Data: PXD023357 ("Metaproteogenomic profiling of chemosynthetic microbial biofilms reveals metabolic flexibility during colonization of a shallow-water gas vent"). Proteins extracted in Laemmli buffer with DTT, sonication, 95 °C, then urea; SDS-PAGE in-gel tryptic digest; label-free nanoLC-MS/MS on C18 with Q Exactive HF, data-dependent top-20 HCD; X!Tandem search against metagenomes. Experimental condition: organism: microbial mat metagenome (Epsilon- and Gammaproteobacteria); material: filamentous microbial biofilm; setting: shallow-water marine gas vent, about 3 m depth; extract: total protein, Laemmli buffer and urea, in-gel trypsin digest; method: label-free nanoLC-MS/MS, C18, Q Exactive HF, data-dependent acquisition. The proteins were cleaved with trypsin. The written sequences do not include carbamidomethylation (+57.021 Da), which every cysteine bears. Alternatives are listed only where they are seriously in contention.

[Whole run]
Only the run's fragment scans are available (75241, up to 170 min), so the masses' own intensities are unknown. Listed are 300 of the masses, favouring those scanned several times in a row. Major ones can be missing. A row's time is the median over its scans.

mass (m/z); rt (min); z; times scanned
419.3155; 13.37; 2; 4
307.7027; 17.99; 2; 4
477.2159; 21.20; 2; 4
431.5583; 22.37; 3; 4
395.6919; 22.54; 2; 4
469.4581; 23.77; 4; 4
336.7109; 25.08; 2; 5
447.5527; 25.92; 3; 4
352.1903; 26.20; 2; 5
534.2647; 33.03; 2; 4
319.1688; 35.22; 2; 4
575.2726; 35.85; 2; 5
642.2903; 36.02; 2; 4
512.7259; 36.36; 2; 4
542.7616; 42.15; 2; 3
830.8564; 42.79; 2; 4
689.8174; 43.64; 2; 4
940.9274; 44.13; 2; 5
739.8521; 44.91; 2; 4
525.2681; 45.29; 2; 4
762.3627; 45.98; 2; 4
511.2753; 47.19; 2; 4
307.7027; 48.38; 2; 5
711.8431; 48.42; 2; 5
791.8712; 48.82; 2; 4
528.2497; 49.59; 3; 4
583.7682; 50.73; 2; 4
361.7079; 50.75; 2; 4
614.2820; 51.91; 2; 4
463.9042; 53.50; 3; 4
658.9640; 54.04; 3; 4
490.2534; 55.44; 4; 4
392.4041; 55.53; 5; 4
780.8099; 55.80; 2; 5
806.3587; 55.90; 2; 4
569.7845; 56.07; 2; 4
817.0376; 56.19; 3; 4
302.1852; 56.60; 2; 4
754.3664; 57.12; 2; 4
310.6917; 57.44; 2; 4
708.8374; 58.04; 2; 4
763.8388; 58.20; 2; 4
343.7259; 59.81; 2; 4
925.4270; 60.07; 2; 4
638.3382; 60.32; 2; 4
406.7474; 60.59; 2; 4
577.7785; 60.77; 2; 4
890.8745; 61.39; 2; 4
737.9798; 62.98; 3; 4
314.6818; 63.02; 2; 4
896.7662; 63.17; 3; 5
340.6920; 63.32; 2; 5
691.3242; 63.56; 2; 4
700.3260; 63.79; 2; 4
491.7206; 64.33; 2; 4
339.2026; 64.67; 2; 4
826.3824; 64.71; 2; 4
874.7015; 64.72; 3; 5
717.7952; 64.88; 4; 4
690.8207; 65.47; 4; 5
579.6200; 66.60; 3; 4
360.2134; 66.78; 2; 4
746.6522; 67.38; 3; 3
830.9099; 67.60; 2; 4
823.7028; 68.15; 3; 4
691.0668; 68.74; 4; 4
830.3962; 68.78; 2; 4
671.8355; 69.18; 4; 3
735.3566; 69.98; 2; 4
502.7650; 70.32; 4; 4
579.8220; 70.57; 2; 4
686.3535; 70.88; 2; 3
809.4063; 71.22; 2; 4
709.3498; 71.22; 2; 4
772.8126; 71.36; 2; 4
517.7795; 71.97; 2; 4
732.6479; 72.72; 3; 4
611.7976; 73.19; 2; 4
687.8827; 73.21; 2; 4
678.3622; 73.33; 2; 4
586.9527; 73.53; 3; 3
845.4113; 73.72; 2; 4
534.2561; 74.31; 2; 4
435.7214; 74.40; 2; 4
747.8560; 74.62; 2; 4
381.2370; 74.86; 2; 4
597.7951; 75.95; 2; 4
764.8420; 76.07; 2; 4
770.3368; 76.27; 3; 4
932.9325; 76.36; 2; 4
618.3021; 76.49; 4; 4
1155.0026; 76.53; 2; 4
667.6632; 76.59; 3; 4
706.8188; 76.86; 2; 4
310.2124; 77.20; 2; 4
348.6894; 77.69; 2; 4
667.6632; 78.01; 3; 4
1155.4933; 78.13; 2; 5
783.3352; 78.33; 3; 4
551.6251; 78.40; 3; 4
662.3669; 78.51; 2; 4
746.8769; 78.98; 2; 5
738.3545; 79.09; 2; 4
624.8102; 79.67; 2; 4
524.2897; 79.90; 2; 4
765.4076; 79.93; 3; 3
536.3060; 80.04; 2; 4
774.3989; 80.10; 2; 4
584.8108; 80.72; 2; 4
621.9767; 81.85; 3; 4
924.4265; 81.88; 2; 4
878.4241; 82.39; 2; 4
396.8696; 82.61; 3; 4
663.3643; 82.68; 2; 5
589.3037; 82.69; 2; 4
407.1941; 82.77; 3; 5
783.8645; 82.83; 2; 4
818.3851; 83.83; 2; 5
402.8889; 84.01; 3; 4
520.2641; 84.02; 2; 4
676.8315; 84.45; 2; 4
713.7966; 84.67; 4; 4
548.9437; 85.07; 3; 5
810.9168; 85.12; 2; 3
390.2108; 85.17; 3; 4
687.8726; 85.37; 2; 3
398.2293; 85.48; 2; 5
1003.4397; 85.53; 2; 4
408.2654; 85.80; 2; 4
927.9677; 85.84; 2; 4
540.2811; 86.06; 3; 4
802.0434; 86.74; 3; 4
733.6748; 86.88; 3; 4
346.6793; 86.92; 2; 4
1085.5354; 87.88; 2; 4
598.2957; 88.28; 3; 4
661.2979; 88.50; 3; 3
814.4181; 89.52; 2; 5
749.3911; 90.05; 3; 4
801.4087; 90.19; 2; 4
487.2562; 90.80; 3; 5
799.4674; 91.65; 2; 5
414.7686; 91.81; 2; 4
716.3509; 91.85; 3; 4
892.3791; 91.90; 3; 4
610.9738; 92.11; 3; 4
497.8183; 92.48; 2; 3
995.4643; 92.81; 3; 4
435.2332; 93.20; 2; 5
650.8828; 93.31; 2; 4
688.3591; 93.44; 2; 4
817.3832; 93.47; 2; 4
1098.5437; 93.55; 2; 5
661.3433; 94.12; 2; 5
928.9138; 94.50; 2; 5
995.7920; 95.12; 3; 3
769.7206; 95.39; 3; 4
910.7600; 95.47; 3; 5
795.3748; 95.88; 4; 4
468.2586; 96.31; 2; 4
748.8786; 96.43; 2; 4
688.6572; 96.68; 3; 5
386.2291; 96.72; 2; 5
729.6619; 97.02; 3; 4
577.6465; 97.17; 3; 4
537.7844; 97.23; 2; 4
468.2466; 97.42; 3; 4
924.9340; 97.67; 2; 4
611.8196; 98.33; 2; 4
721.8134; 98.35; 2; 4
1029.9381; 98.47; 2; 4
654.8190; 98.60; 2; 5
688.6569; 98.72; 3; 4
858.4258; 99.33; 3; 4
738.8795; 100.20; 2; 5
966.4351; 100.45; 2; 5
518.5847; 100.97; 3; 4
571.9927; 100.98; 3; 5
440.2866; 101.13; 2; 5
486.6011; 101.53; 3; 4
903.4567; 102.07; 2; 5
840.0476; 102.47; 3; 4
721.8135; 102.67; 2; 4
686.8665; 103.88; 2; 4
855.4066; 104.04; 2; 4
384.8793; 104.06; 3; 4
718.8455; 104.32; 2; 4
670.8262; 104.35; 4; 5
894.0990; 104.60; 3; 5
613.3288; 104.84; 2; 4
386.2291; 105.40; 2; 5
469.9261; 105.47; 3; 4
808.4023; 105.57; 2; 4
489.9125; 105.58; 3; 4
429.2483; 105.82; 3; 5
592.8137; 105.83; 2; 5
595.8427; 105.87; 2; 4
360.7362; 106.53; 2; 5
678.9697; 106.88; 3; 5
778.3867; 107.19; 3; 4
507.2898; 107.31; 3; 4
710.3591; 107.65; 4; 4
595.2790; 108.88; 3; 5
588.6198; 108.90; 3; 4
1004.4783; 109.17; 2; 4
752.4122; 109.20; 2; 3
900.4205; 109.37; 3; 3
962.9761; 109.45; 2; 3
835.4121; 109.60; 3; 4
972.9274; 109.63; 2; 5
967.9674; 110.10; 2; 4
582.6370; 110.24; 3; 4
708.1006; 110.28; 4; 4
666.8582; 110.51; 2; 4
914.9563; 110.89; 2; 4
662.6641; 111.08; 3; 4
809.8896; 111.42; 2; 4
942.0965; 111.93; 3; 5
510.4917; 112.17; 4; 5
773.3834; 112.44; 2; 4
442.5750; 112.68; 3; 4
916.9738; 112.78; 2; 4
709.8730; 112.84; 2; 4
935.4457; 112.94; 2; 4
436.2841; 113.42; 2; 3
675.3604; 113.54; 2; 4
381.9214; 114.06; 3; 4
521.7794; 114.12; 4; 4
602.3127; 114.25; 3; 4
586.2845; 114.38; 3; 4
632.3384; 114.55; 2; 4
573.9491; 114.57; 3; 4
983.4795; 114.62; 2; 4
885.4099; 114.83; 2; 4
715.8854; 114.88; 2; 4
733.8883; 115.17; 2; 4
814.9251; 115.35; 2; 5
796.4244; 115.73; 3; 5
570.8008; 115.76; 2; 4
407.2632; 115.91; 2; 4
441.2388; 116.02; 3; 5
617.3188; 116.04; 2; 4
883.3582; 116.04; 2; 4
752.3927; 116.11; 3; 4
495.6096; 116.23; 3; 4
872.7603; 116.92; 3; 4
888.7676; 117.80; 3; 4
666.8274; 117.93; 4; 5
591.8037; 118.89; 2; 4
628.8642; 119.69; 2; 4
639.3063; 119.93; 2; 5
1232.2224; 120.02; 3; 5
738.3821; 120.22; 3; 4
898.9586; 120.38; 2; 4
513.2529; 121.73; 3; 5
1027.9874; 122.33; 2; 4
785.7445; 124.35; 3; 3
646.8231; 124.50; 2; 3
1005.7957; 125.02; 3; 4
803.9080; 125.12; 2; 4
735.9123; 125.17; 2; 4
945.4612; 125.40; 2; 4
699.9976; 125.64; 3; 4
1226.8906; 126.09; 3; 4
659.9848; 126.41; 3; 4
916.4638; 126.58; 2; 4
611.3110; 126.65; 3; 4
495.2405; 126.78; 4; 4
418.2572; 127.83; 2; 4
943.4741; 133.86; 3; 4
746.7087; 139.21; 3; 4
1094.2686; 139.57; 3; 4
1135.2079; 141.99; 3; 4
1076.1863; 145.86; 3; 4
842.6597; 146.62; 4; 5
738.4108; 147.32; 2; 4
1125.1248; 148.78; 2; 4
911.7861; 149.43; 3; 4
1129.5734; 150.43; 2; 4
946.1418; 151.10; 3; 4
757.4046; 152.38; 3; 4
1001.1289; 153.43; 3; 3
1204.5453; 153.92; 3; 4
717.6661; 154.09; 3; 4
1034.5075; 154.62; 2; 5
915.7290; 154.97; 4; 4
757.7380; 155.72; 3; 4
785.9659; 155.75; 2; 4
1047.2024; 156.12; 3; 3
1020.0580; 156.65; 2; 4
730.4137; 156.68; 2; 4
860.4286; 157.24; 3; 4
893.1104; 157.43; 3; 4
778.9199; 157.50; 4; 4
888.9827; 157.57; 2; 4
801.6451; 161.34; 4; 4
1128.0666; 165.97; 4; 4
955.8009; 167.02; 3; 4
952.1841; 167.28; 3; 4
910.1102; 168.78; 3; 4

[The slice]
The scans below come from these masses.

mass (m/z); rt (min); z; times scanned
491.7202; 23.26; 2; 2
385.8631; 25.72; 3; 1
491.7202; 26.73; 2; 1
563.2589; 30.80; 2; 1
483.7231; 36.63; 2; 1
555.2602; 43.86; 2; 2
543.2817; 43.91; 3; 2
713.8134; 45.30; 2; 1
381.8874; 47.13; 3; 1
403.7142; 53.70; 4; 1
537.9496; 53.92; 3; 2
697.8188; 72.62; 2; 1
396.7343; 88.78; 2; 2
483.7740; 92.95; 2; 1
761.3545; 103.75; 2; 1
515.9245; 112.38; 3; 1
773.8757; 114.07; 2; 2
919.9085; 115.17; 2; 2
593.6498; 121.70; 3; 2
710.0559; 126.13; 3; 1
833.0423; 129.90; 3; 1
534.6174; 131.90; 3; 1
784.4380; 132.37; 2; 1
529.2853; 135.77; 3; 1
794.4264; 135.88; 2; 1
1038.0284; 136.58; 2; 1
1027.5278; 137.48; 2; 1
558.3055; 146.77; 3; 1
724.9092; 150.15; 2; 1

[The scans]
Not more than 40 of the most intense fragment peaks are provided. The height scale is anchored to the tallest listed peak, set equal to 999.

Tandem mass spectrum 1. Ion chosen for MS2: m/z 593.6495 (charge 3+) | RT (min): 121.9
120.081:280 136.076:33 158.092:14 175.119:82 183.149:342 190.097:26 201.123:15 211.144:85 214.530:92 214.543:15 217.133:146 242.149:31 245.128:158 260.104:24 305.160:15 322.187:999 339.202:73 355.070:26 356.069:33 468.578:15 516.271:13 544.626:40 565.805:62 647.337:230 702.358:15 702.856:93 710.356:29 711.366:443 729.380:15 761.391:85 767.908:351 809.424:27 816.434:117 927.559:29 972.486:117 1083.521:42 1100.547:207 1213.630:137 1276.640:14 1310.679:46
Explained peaks: {"120.081": "imm F", "136.076": "imm Y", "158.092": "y1-NH3", "175.119": "y1", "183.149": "PI-CO internal", "211.144": "PI internal", "217.133": "a2", "242.149": "IQ internal", "245.128": "b2", "305.160": "y2-NH3", "322.187": "y2", "339.202": "PIQ internal", "516.271": "y8 2+", "544.626": "y13 3+", "565.805": "y9 2+", "647.337": "y10 2+", "702.358": "y11-H2O 2+", "702.856": "y11-NH3 2+", "711.366": "y11 2+", "729.380": "b12 2+", "761.391": "y6", "767.908": "y12 2+", "816.434": "y13 2+", "1276.640": "y10-NH3"}
Candidates, best first:
1) FPIQYVNRPNLDFR, firm

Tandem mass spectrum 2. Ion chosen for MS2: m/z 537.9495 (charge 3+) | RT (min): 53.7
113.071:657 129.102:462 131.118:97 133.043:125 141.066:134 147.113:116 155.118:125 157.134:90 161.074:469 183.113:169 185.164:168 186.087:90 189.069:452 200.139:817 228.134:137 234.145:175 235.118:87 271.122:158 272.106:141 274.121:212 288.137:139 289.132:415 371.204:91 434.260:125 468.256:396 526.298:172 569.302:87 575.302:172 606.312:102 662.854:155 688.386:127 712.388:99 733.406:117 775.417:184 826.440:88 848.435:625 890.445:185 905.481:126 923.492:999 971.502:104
Explained peaks: {"129.102": "y1-H2O", "133.043": "imm C(cam)", "147.113": "y1", "161.074": "a2", "189.069": "b2", "234.145": "y2", "288.137": "b3", "371.204": "y3", "468.256": "y4", "526.298": "y10 2+", "569.302": "y5", "606.312": "y11 2+", "662.854": "y12 2+", "712.388": "y13 2+", "826.440": "y8", "905.481": "y9-H2O", "923.492": "y9"}
Candidates, best first:
1) GMVLCKPGSITPHSK, firm

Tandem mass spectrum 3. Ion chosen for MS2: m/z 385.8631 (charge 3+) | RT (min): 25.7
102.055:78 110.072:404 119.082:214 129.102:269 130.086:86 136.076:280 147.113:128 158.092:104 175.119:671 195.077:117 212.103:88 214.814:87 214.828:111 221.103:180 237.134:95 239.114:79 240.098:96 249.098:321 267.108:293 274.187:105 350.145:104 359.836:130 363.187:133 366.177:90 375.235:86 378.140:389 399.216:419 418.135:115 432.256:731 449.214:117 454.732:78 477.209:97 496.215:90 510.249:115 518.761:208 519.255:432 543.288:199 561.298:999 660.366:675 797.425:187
Explained peaks: {"102.055": "imm E", "110.072": "imm H", "158.092": "y1-NH3", "175.119": "y1", "212.103": "b2-H2O", "237.134": "HV internal", "239.114": "EH-CO internal", "240.098": "b4-NH3 2+", "249.098": "EH-H2O internal", "267.108": "EH internal", "274.187": "y2", "366.177": "EHV internal", "375.235": "y3", "399.216": "y7 2+", "432.256": "y4", "454.732": "y8-H2O 2+", "496.215": "b4", "518.761": "y9-H2O 2+", "519.255": "y9-NH3 2+", "543.288": "y5-H2O", "561.298": "y5", "660.366": "y6", "797.425": "y7"}
Candidates, best first:
1) TQEHVEGTVR, firm

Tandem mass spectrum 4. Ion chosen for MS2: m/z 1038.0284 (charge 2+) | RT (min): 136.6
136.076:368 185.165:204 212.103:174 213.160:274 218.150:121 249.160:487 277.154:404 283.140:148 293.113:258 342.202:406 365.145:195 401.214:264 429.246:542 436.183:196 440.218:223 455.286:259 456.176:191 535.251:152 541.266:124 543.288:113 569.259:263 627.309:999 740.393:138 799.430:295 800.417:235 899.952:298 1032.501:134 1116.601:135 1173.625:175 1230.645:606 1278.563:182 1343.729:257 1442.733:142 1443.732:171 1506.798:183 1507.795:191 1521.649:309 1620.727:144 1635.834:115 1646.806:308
Explained peaks: {"136.076": "imm Y", "185.165": "VI-CO internal", "212.103": "NP internal", "213.160": "VI internal", "218.150": "y2", "249.160": "a2", "277.154": "b2", "283.140": "PNA internal", "293.113": "YE internal", "429.246": "y4", "440.218": "b3", "456.176": "YEY internal", "541.266": "a4", "543.288": "y5", "569.259": "b4", "899.952": "y16 2+", "1116.601": "y10", "1173.625": "y11", "1230.645": "y12", "1343.729": "y13", "1506.798": "y14", "1507.795": "y14 M+1", "1635.834": "y15", "1646.806": "b14"}
Candidates, best first:
1) YIYEYLGGPIEVINPNAK and a sodium ion in place of a proton (+21.982 Da), position not fixed by the fragments, good

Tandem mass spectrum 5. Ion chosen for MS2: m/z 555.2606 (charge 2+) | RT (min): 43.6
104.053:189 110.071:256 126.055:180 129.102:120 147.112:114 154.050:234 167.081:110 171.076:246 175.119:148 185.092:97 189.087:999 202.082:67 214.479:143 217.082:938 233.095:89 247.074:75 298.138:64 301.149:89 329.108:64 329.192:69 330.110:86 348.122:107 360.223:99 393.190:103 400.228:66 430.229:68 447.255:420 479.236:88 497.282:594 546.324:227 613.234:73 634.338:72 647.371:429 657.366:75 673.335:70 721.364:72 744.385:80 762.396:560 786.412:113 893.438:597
Explained peaks: {"104.053": "imm M", "129.102": "y1-H2O", "147.112": "y1", "189.087": "a2", "202.082": "SN internal", "217.082": "b2", "247.074": "MD internal", "301.149": "VSN internal", "330.110": "b3-H2O", "348.122": "b3", "360.223": "y3", "430.229": "y4-NH3", "447.255": "y4", "546.324": "y5", "647.371": "y6", "744.385": "y7-H2O", "762.396": "y7", "893.438": "y8"}
Candidates, best first:
1) SEMDTVSNVK, firm

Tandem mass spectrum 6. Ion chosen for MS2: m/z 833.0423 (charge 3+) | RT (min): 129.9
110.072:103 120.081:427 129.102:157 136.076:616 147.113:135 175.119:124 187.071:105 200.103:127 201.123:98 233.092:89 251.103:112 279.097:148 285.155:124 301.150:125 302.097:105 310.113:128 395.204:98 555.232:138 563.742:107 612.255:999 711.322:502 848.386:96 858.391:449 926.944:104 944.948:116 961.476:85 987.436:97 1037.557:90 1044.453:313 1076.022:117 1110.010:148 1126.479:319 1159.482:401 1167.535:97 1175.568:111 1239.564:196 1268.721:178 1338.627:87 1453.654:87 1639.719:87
Explained peaks: {"120.081": "imm F", "136.076": "imm Y", "175.119": "y1", "187.071": "GE internal", "251.103": "a2", "279.097": "b2", "302.097": "DGE internal", "395.204": "y3", "555.232": "y4", "563.742": "b9 2+", "612.255": "y5", "711.322": "y6", "858.391": "y7", "944.948": "y16 2+", "987.436": "y8", "1044.453": "y9", "1110.010": "y19 2+", "1126.479": "b9", "1159.482": "y10", "1239.564": "b10", "1338.627": "b11", "1453.654": "b12", "1639.719": "b14"}
Candidates, best first:
1) YDNTDFRVDIVDGEFVGCYGR, firm

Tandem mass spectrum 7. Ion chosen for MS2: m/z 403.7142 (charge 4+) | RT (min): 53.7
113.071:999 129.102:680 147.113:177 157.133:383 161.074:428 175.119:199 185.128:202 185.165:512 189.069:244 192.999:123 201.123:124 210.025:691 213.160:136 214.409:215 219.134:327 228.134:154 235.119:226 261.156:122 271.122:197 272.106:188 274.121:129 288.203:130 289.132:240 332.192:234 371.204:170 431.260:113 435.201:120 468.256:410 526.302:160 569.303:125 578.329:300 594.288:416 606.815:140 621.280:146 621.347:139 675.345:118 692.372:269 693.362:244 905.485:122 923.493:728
The same neutral mass as scan 2, at another charge and at about the same time. Recurring here: scan 2's b2, y1, y3, y4, y5, y9 and y10 2+.
Explained peaks: {"129.102": "y1-H2O", "147.113": "y1", "161.074": "a2", "189.069": "b2", "228.134": "y6 3+", "371.204": "y3", "468.256": "y4", "526.302": "y10 2+", "569.303": "y5", "905.485": "y9-H2O", "923.493": "y9"}
Candidates, best first:
1) GMVLCKPGSITPHSK, firm

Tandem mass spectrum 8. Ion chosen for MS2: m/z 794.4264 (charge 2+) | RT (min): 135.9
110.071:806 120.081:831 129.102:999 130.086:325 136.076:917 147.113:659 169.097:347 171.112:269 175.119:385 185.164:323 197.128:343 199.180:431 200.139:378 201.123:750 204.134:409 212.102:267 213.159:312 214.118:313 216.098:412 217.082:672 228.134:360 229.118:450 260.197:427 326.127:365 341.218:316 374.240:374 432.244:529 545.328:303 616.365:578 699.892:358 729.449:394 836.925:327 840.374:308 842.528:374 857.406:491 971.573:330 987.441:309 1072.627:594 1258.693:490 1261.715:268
Explained peaks: {"110.071": "imm H", "120.081": "imm F", "129.102": "y1-H2O", "130.086": "y1-NH3", "147.113": "y1", "260.197": "y2", "326.127": "b3", "341.218": "IIN internal", "374.240": "y3"}
Candidates, best first:
1) GMHEDVAVFIINLK picked at isotope +2, tentative

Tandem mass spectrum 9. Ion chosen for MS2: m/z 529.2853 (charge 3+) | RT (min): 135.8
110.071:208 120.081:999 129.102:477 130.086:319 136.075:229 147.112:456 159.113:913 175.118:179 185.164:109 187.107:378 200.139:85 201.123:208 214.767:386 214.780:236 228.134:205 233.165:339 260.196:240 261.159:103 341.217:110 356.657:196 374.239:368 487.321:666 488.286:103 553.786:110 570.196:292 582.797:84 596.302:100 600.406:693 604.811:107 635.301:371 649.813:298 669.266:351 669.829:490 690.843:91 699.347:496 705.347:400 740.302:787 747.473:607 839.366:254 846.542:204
Explained peaks: {"110.071": "imm H", "120.081": "imm F", "129.102": "y1-H2O", "130.086": "y1-NH3", "147.112": "y1", "200.139": "IN-CO internal", "228.134": "IN internal", "233.165": "FI-CO internal", "260.196": "y2", "261.159": "FI internal", "341.217": "IIN internal", "374.239": "y3", "487.321": "y4", "488.286": "FIIN internal", "570.196": "b5", "600.406": "y5", "669.266": "b6", "740.302": "b7", "747.473": "y6", "839.366": "b8", "846.542": "y7"}
Candidates, best first:
1) GMHEDVAVFIINLK, firm

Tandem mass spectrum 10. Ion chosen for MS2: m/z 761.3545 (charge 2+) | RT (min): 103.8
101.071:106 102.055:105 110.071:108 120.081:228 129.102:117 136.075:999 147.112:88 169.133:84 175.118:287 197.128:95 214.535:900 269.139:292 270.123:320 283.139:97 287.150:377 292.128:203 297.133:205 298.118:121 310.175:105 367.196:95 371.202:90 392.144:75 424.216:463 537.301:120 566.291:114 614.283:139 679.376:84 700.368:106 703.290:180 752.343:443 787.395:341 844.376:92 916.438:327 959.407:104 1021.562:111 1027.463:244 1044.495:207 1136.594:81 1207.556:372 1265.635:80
Explained peaks: {"101.071": "a1", "102.055": "imm E", "129.102": "y1-H2O", "136.075": "imm Y", "147.112": "y1", "287.150": "a2", "292.128": "YQ internal", "297.133": "b2-H2O", "298.118": "b2-NH3", "310.175": "y2", "367.196": "y3", "424.216": "y4", "537.301": "y5", "700.368": "y6", "752.343": "prec-H2O 2+", "787.395": "y7", "916.438": "y8", "1027.463": "y9-NH3", "1044.495": "y9", "1207.556": "y10"}
Candidates, best first:
1) QWYQESYLGGYK, firm

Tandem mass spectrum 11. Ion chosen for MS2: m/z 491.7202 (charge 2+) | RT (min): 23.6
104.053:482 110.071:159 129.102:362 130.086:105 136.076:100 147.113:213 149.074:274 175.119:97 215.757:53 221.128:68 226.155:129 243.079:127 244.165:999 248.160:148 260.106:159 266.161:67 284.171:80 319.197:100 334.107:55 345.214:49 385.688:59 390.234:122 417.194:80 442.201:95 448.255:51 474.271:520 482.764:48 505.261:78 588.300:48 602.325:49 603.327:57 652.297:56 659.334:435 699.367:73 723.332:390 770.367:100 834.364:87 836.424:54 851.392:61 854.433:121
Explained peaks: {"104.053": "imm M", "129.102": "y1-H2O", "130.086": "y1-NH3", "147.113": "y1", "243.079": "b2-NH3", "248.160": "y2", "260.106": "b2", "319.197": "y3", "334.107": "AM(+15.99)D internal", "390.234": "y4", "417.194": "y8-H2O 2+", "505.261": "y5", "588.300": "y6-CH4SO", "652.297": "y6", "659.334": "y7-CH4SO", "723.332": "y7", "834.364": "y8-NH3", "851.392": "y8"}
Candidates, best first:
1) MQAM(+15.99)DAATK, firm

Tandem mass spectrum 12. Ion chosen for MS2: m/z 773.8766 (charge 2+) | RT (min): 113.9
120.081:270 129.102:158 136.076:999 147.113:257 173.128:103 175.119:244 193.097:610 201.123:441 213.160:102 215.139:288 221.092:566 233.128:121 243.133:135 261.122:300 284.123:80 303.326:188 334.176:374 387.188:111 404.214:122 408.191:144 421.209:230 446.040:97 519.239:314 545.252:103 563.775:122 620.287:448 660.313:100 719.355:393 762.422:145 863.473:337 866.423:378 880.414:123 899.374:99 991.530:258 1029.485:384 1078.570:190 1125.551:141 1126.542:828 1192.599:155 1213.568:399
Explained peaks: {"120.081": "imm F", "129.102": "y1-H2O", "136.076": "imm Y", "147.113": "y1", "173.128": "LS-CO internal", "193.097": "a2", "201.123": "LS internal", "221.092": "b2", "233.128": "PY-CO internal", "261.122": "PY internal", "334.176": "b3", "387.188": "y3-NH3", "404.214": "y3", "408.191": "PYF internal", "421.209": "b4", "519.239": "y4", "563.775": "y9 2+", "620.287": "y5", "719.355": "y6", "866.423": "y7", "1029.485": "y8", "1126.542": "y9", "1213.568": "y10"}
Candidates, best first:
1) GYLSPYFVTN(+0.98)QEK, firm

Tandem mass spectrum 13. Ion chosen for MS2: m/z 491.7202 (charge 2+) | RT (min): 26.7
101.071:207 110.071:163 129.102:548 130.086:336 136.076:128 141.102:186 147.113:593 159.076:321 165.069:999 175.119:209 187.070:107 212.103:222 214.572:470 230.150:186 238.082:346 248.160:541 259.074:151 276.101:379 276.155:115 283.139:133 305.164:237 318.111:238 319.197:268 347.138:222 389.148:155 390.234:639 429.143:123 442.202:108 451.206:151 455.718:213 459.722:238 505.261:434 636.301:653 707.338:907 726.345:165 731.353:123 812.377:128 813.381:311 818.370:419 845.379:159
The same precursor as scan 11, but 3 min later. A modification may sit on another residue here, which would move the fragments between the two sites. Shared peaks include scan 11's y1, y2, y3, y4 and y5.
Explained peaks: {"101.071": "imm Q", "129.102": "y1-H2O", "130.086": "y1-NH3", "147.113": "y1", "159.076": "DA-CO internal", "187.070": "DA internal", "212.103": "b2-CH4SO", "230.150": "y2-H2O", "248.160": "y2", "259.074": "b2-NH3", "276.101": "b2", "283.139": "b3-CH4SO", "318.111": "AMD internal", "319.197": "y3", "347.138": "b3", "389.148": "AMDA internal", "390.234": "y4", "459.722": "prec-CH4SO 2+", "505.261": "y5", "636.301": "y6", "707.338": "y7", "818.370": "y8-NH3"}
Candidates, best first:
1) M(+15.99)QAMDAATK, firm

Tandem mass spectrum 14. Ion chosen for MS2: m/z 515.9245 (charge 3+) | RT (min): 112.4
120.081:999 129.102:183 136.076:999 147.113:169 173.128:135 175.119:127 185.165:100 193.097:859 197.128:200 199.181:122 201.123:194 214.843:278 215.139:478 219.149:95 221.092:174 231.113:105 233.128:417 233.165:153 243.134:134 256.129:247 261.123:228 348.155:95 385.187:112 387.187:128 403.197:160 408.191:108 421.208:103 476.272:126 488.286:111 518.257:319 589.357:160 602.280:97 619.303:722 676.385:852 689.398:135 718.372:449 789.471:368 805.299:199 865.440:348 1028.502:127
Against scan 12, this peptide measures about 0.99 Da lighter. Recurring here: scan 12's b2, b4 and y1. Moved by the same mass: that scan's y5 to 619.303, y6 to 718.372, y7 to 865.440.
Explained peaks: {"120.081": "imm F", "129.102": "y1-H2O", "136.076": "imm Y", "147.113": "y1", "173.128": "LS-CO internal", "193.097": "a2", "201.123": "LS internal", "221.092": "b2", "233.128": "PY-CO internal", "261.123": "PY internal", "348.155": "SPY internal", "387.187": "y3-NH3", "403.197": "b4-H2O", "408.191": "PYF internal", "421.208": "b4", "518.257": "b5", "602.280": "y5-NH3", "619.303": "y5", "718.372": "y6", "865.440": "y7", "1028.502": "b9"}
Candidates, best first:
1) GYLSPYFVTNQEK, firm

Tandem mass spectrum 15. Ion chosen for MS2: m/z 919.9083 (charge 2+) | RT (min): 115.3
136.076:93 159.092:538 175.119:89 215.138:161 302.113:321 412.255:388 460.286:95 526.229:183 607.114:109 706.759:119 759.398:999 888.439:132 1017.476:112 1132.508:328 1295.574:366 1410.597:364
Explained peaks: nothing assigned
Candidates, best first: unassigned

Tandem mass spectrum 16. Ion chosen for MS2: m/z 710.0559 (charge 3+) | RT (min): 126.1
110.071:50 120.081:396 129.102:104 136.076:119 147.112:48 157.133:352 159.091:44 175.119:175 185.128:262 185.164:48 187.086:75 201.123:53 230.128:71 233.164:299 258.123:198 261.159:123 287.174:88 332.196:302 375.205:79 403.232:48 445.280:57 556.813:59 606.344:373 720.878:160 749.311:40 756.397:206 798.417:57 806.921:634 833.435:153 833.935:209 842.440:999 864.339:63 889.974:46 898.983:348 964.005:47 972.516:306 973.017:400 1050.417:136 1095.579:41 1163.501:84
Explained peaks: {"120.081": "imm F", "157.133": "a2", "175.119": "y1", "185.128": "b2", "201.123": "IS internal", "233.164": "IF-CO internal", "261.159": "IF internal", "332.196": "b3", "445.280": "b4", "556.813": "y10 2+", "606.344": "y11 2+", "720.878": "y13 2+", "756.397": "y14 2+", "806.921": "y15 2+", "833.435": "y16-H2O 2+", "833.935": "y16-H2O 2+ M+1", "842.440": "y16 2+", "889.974": "y17-H2O 2+", "898.983": "y17 2+", "964.005": "y18-NH3 2+", "972.516": "y18 2+", "973.017": "y18 2+ M+1", "1095.579": "y10-NH3"}
Candidates, best first:
1) AIFIATANDVGQISAPLRDR, good
Looks chimeric with: AWIWDDSGDPMK, charge 2, m/z 710.81; its peaks: y1 147.112, b2 258.123, y3 375.205, y7 749.311, y8 864.339, y9 1050.417, y10 1163.501

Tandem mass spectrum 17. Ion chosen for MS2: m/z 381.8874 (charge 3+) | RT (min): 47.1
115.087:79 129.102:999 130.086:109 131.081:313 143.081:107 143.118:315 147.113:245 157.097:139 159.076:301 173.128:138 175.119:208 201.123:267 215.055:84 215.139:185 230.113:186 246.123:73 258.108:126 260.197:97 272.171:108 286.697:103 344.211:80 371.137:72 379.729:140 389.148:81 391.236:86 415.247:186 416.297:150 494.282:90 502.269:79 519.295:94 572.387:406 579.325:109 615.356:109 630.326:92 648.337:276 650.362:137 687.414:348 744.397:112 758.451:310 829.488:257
Explained peaks: {"115.087": "AA-CO internal", "129.102": "a2", "131.081": "SA-CO internal", "143.081": "AA internal", "157.097": "b2", "159.076": "SA internal", "175.119": "y1", "230.113": "SAA internal", "258.108": "AAD internal", "286.697": "y5 2+", "344.211": "y6 2+", "379.729": "y7 2+", "415.247": "y8 2+", "416.297": "y3", "494.282": "y10 2+", "572.387": "y5", "687.414": "y6", "758.451": "y7", "829.488": "y8"}
Candidates, best first:
1) GVSAAADGVIKR, firm

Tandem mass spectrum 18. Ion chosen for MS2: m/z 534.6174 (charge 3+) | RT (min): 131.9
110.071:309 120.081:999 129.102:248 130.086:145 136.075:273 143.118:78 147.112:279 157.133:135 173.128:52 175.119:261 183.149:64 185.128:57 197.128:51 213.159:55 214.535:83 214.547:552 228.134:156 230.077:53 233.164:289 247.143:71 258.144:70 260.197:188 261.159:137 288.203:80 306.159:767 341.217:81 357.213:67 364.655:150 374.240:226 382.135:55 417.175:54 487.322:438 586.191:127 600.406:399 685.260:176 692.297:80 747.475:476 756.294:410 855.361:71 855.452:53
Compared with scan 9, this peptide measures about 16.00 Da heavier. The peaks in common include that scan's y1, y2, y3, y4, y5 and y6. Shifted by that mass: that scan's b5 to 586.191, b6 to 685.260, b7 to 756.294, b8 to 855.361.
Explained peaks: {"110.071": "imm H", "120.081": "imm F", "129.102": "y1-H2O", "130.086": "y1-NH3", "147.112": "y1", "228.134": "IN internal", "233.164": "FI-CO internal", "247.143": "VF internal", "260.197": "y2", "261.159": "FI internal", "341.217": "IIN internal", "357.213": "y3-NH3", "374.240": "y3", "382.135": "HED internal", "487.322": "y4", "586.191": "b5", "600.406": "y5", "685.260": "b6", "692.297": "b7-CH4SO", "747.475": "y6", "756.294": "b7", "855.361": "b8"}
Candidates, best first:
1) GM(+15.99)HEDVAVFIINLK, firm

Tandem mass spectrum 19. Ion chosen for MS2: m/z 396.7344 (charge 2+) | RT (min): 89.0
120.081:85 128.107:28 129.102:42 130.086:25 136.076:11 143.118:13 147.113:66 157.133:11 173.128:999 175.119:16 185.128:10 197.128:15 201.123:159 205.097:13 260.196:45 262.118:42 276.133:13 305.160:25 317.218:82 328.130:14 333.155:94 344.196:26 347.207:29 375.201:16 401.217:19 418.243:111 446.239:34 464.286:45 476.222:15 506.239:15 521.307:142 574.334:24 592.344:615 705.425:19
Explained peaks: {"120.081": "imm F", "129.102": "y1-H2O", "130.086": "y1-NH3", "147.113": "y1", "157.133": "LA-CO internal", "173.128": "a2", "185.128": "LA internal", "201.123": "b2", "205.097": "GF internal", "260.196": "y2", "262.118": "GFG internal", "276.133": "AGF internal", "317.218": "y3", "333.155": "AGFG internal", "375.201": "GFGL internal", "464.286": "y4", "521.307": "y5", "592.344": "y6", "705.425": "y7"}
Candidates, best first:
1) SLAGFGLK, firm

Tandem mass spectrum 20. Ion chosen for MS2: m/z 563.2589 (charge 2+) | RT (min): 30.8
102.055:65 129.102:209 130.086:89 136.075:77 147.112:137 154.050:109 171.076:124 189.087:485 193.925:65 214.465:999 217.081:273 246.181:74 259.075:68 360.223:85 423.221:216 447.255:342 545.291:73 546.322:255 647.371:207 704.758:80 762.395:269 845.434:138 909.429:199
Against scan 5, the neutral mass is about 16.00 Da heavier. Recurring here: scan 5's b2, y1, y3, y4, y5, y6 and y7. Moved by the same mass: scan 5's y8 to 909.429.
Explained peaks: {"102.055": "imm E", "129.102": "y1-H2O", "130.086": "y1-NH3", "147.112": "y1", "189.087": "a2", "217.081": "b2", "246.181": "y2", "360.223": "y3", "447.255": "y4", "546.322": "y5", "647.371": "y6", "762.395": "y7", "845.434": "y8-CH4SO", "909.429": "y8"}
Candidates, best first:
1) SEM(+15.99)DTVSNVK, firm

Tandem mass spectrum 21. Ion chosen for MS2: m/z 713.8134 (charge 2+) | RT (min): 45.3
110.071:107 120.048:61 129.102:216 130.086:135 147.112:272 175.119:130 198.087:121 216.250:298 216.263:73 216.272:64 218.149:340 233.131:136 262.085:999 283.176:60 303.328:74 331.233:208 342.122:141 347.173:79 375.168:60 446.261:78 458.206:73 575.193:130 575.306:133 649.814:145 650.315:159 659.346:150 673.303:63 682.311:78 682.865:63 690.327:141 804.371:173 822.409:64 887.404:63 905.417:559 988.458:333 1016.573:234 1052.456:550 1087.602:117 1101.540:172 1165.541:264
Explained peaks: {"129.102": "y1-H2O", "130.086": "y1-NH3", "147.112": "y1", "198.087": "b3-CH4SO", "218.149": "y2", "262.085": "b3", "331.233": "y3", "347.173": "a4", "375.168": "b4", "446.261": "y4", "458.206": "b5-CH4SO", "575.306": "y5", "673.303": "y6-NH3", "690.327": "y6", "804.371": "y7", "887.404": "y8-H2O", "905.417": "y8", "988.458": "y9-CH4SO", "1052.456": "y9", "1101.540": "y10-CH4SO", "1165.541": "y10"}
Candidates, best first:
1) GGM(+15.99)IM(+15.99)TNDEDIAK, firm

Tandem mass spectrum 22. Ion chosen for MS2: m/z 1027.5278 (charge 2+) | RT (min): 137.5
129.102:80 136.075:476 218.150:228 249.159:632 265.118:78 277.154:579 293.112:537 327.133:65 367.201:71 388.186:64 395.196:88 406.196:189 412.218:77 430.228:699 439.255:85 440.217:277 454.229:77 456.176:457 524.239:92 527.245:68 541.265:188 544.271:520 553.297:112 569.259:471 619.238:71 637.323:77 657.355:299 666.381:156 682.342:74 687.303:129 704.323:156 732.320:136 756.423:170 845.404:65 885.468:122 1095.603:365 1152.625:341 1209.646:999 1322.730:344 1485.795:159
Relative to scan 4, this peptide measures about 21.00 Da lighter. Shared peaks include that scan's b2, b3, b4 and y2. Moved by the same mass: that scan's y10 to 1095.603, y11 to 1152.625, y12 to 1209.646, y13 to 1322.730, y14 to 1485.795.
Explained peaks: {"129.102": "y1-H2O", "136.075": "imm Y", "218.150": "y2", "249.159": "a2", "265.118": "YE-CO internal", "277.154": "b2", "293.112": "YE internal", "388.186": "IYE-H2O internal", "406.196": "IYE internal", "412.218": "a3", "430.228": "y4", "439.255": "PIEV internal", "440.217": "b3", "456.176": "YEY internal", "527.245": "y5-NH3", "541.265": "a4", "544.271": "y5", "569.259": "b4", "657.355": "y6", "666.381": "PIEVIN internal", "704.323": "a5", "732.320": "b5", "756.423": "y7", "845.404": "b6", "885.468": "y8", "1095.603": "y10", "1152.625": "y11", "1209.646": "y12", "1322.730": "y13", "1485.795": "y14"}
Candidates, best first:
1) YIYEYLGGPIEVINPN(+0.98)AK, firm

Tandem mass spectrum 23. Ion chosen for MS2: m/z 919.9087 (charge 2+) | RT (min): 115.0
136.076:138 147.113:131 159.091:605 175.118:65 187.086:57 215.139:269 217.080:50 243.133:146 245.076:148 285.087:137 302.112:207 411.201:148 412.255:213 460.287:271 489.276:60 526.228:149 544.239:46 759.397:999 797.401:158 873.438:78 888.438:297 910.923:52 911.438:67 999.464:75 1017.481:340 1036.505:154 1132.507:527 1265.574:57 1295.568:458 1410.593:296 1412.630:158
Explained peaks: nothing assigned
Candidates, best first: not identified

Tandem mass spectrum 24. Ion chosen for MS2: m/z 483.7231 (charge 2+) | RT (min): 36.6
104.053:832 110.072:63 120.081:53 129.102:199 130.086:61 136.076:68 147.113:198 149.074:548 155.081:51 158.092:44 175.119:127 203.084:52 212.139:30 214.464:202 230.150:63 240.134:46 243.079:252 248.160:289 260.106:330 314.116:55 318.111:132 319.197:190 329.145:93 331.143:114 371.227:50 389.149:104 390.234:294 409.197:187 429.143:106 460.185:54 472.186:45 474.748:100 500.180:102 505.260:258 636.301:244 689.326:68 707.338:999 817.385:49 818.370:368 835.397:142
Compared with scan 11, this peptide measures about 15.99 Da lighter. Shared peaks include scan 11's b2, y1, y2, y3, y4 and y5. Moved by the same mass: scan 11's y6 to 636.301, y7 to 707.338, y8 to 835.397.
Explained peaks: {"104.053": "imm M", "129.102": "y1-H2O", "130.086": "y1-NH3", "147.113": "y1", "203.084": "AM internal", "230.150": "y2-H2O", "243.079": "b2-NH3", "248.160": "y2", "260.106": "b2", "314.116": "b3-NH3", "318.111": "AMD internal", "319.197": "y3", "331.143": "b3", "389.149": "AMDA internal", "390.234": "y4", "409.197": "y8-H2O 2+", "505.260": "y5", "636.301": "y6", "689.326": "y7-H2O", "707.338": "y7", "817.385": "y8-H2O", "818.370": "y8-NH3", "835.397": "y8"}
Candidates, best first:
1) MQAMDAATK, firm

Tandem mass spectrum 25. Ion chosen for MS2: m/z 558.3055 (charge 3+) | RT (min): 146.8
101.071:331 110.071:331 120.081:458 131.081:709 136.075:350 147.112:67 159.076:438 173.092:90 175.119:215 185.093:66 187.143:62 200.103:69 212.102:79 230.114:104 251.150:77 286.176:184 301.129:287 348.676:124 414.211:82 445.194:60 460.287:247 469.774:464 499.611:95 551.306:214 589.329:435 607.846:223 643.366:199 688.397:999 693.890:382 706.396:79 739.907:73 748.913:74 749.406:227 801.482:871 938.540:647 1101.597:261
Explained peaks: nothing assigned
Candidates, best first: unassigned

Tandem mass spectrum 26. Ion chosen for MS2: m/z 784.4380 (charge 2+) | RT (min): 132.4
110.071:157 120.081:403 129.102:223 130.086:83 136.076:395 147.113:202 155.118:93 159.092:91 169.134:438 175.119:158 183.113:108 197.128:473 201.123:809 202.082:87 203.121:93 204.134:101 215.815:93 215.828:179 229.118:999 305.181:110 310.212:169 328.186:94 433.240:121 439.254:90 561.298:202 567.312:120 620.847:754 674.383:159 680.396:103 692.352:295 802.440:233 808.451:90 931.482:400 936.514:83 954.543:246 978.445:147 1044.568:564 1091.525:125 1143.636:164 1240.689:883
Explained peaks: {"129.102": "y1-H2O", "130.086": "y1-NH3", "147.113": "y1", "169.134": "VP-CO internal", "197.128": "VP internal", "201.123": "a2", "204.134": "y2", "229.118": "b2", "305.181": "y3", "310.212": "LVP internal", "328.186": "b3", "433.240": "y4", "439.254": "PVLE internal", "561.298": "y5", "567.312": "PVLEQ internal", "620.847": "y11 2+", "674.383": "y6", "680.396": "PVLEQI internal", "802.440": "y7", "931.482": "y8", "1044.568": "y9", "1143.636": "y10", "1240.689": "y11"}
Candidates, best first:
1) DLVPVLEQIQQTGK, firm

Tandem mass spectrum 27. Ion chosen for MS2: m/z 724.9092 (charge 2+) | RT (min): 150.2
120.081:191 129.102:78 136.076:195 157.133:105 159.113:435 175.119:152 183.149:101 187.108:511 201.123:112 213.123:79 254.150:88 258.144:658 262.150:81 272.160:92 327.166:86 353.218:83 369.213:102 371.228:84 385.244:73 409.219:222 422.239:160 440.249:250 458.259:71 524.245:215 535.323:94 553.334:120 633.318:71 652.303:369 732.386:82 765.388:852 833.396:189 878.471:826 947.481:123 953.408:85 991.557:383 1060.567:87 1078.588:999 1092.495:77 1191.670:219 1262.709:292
Explained peaks: {"120.081": "imm F", "159.113": "a2", "175.119": "y1", "187.108": "b2", "201.123": "LS internal", "254.150": "ALS-H2O internal", "258.144": "b3", "262.150": "y2", "272.160": "ALS internal", "353.218": "b4-H2O", "371.228": "b4", "385.244": "ALSL internal", "409.219": "y3", "440.249": "b5-H2O", "458.259": "b5", "524.245": "y4", "553.334": "b6-H2O", "652.303": "y5", "765.388": "y6", "878.471": "y7", "991.557": "y8", "1060.567": "y9-H2O", "1078.588": "y9", "1191.670": "y10", "1262.709": "y11"}
Candidates, best first:
1) SVALSLILQDFSR, firm

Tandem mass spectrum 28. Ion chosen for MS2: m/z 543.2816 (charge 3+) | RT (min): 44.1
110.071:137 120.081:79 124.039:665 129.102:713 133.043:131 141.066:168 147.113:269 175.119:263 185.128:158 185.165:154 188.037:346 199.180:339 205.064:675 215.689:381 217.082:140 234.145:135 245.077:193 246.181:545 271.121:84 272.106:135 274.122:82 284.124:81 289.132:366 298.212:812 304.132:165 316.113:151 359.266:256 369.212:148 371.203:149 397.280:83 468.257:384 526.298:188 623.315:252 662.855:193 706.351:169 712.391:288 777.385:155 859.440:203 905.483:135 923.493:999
Against scan 7, the neutral mass is about 16.00 Da heavier. The peaks in common include scan 7's y1, y3, y4, y9 and y10 2+. Shifted by that mass: that scan's b2 to 205.064.
Explained peaks: {"110.071": "imm H", "129.102": "y1-H2O", "133.043": "imm C(cam)", "141.066": "b2-CH4SO", "147.113": "y1", "205.064": "b2", "234.145": "y2", "304.132": "b3", "371.203": "y3", "468.257": "y4", "526.298": "y10 2+", "662.855": "y12 2+", "712.391": "y13 2+", "905.483": "y9-H2O", "923.493": "y9"}
Candidates, best first:
1) GM(+15.99)VLCKPGSITPHSK, firm

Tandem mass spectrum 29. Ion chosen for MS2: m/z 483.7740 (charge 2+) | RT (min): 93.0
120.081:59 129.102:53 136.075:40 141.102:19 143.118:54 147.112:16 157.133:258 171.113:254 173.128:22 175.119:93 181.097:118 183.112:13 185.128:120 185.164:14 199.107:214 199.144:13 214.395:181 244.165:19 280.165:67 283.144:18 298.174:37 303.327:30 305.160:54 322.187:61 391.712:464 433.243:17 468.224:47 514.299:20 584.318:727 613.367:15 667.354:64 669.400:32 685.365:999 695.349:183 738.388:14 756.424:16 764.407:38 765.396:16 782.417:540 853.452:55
Explained peaks: {"120.081": "imm F", "136.075": "imm Y", "157.133": "a2", "171.113": "PT-CO internal", "175.119": "y1", "181.097": "PT-H2O internal", "185.128": "b2", "199.107": "PT internal", "280.165": "PTV-H2O internal", "298.174": "PTV internal", "305.160": "y2-NH3", "322.187": "y2", "391.712": "y6 2+", "468.224": "y3-NH3", "584.318": "y4", "667.354": "y5-H2O", "685.365": "y5", "764.407": "y6-H2O", "765.396": "y6-NH3", "782.417": "y6", "853.452": "y7"}
Candidates, best first:
1) LAPTVYFR, good

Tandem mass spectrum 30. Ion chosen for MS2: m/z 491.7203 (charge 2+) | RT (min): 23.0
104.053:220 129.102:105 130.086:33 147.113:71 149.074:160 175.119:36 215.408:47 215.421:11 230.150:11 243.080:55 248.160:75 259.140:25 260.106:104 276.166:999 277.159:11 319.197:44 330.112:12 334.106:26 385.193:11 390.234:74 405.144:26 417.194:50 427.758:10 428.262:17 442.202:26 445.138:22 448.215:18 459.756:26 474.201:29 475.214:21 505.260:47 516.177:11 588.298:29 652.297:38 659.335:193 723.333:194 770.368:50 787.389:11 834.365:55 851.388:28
Same precursor as scan 11. The peaks in common include that scan's y1, y2, y3, y4, y5, y6, y7 and y8.
Explained peaks: {"104.053": "imm M", "129.102": "y1-H2O", "130.086": "y1-NH3", "147.113": "y1", "230.150": "y2-H2O", "243.080": "b2-NH3", "248.160": "y2", "260.106": "b2", "319.197": "y3", "334.106": "AM(+15.99)D internal", "390.234": "y4", "405.144": "AM(+15.99)DA internal", "417.194": "y8-H2O 2+", "505.260": "y5", "588.298": "y6-CH4SO", "652.297": "y6", "659.335": "y7-CH4SO", "723.333": "y7", "787.389": "y8-CH4SO", "834.365": "y8-NH3", "851.388": "y8"}
Candidates, best first:
1) MQAM(+15.99)DAATK, firm

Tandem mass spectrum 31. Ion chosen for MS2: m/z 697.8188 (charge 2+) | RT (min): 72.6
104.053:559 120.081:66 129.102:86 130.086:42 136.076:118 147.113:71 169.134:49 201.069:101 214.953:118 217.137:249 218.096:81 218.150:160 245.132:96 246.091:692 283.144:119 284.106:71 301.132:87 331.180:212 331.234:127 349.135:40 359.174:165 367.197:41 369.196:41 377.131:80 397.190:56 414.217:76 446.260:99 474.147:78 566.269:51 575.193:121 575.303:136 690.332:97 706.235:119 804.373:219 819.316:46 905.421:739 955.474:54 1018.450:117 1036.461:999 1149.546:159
Compared with scan 21, the neutral mass is about 31.99 Da lighter. Recurring here: that scan's y1, y2, y3, y4, y5, y6, y7 and y8.
Explained peaks: {"104.053": "imm M", "129.102": "y1-H2O", "130.086": "y1-NH3", "147.113": "y1", "217.137": "MI-CO internal", "218.096": "a3", "218.150": "y2", "245.132": "MI internal", "246.091": "b3", "331.180": "a4", "331.234": "y3", "359.174": "b4", "446.260": "y4", "474.147": "NDED internal", "566.269": "y10-H2O 2+", "575.303": "y5", "690.332": "y6", "804.373": "y7", "905.421": "y8", "1018.450": "y9-H2O", "1036.461": "y9", "1149.546": "y10"}
Candidates, best first:
1) GGMIMTNDEDIAK, firm

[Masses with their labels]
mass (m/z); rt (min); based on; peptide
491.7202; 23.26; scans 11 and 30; MQAM(+15.99)DAATK
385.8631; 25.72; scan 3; TQEHVEGTVR
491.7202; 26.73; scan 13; M(+15.99)QAMDAATK
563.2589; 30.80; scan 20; SEM(+15.99)DTVSNVK
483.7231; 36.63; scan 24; MQAMDAATK
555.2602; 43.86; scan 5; SEMDTVSNVK
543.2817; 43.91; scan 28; GM(+15.99)VLCKPGSITPHSK
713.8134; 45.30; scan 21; GGM(+15.99)IM(+15.99)TNDEDIAK
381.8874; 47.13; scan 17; GVSAAADGVIKR
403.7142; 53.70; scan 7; GMVLCKPGSITPHSK
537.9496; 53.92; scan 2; GMVLCKPGSITPHSK
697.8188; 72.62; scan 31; GGMIMTNDEDIAK
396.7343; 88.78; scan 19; SLAGFGLK
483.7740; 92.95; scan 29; LAPTVYFR
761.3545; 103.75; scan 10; QWYQESYLGGYK
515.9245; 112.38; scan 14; GYLSPYFVTNQEK
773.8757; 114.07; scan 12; GYLSPYFVTN(+0.98)QEK
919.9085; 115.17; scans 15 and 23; not assigned
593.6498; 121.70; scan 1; FPIQYVNRPNLDFR
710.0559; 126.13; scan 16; AIFIATANDVGQISAPLRDR
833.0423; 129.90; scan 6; YDNTDFRVDIVDGEFVGCYGR
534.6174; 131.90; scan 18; GM(+15.99)HEDVAVFIINLK
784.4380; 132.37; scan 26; DLVPVLEQIQQTGK
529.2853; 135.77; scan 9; GMHEDVAVFIINLK
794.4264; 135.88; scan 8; GMHEDVAVFIINLK picked at isotope +2 (uncertain)
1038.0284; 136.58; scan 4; YIYEYLGGPIEVINPNAK plus a sodium ion in place of a proton (+21.982 Da), site not determined
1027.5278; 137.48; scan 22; YIYEYLGGPIEVINPN(+0.98)AK
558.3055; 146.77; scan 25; not assigned
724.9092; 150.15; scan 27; SVALSLILQDFSR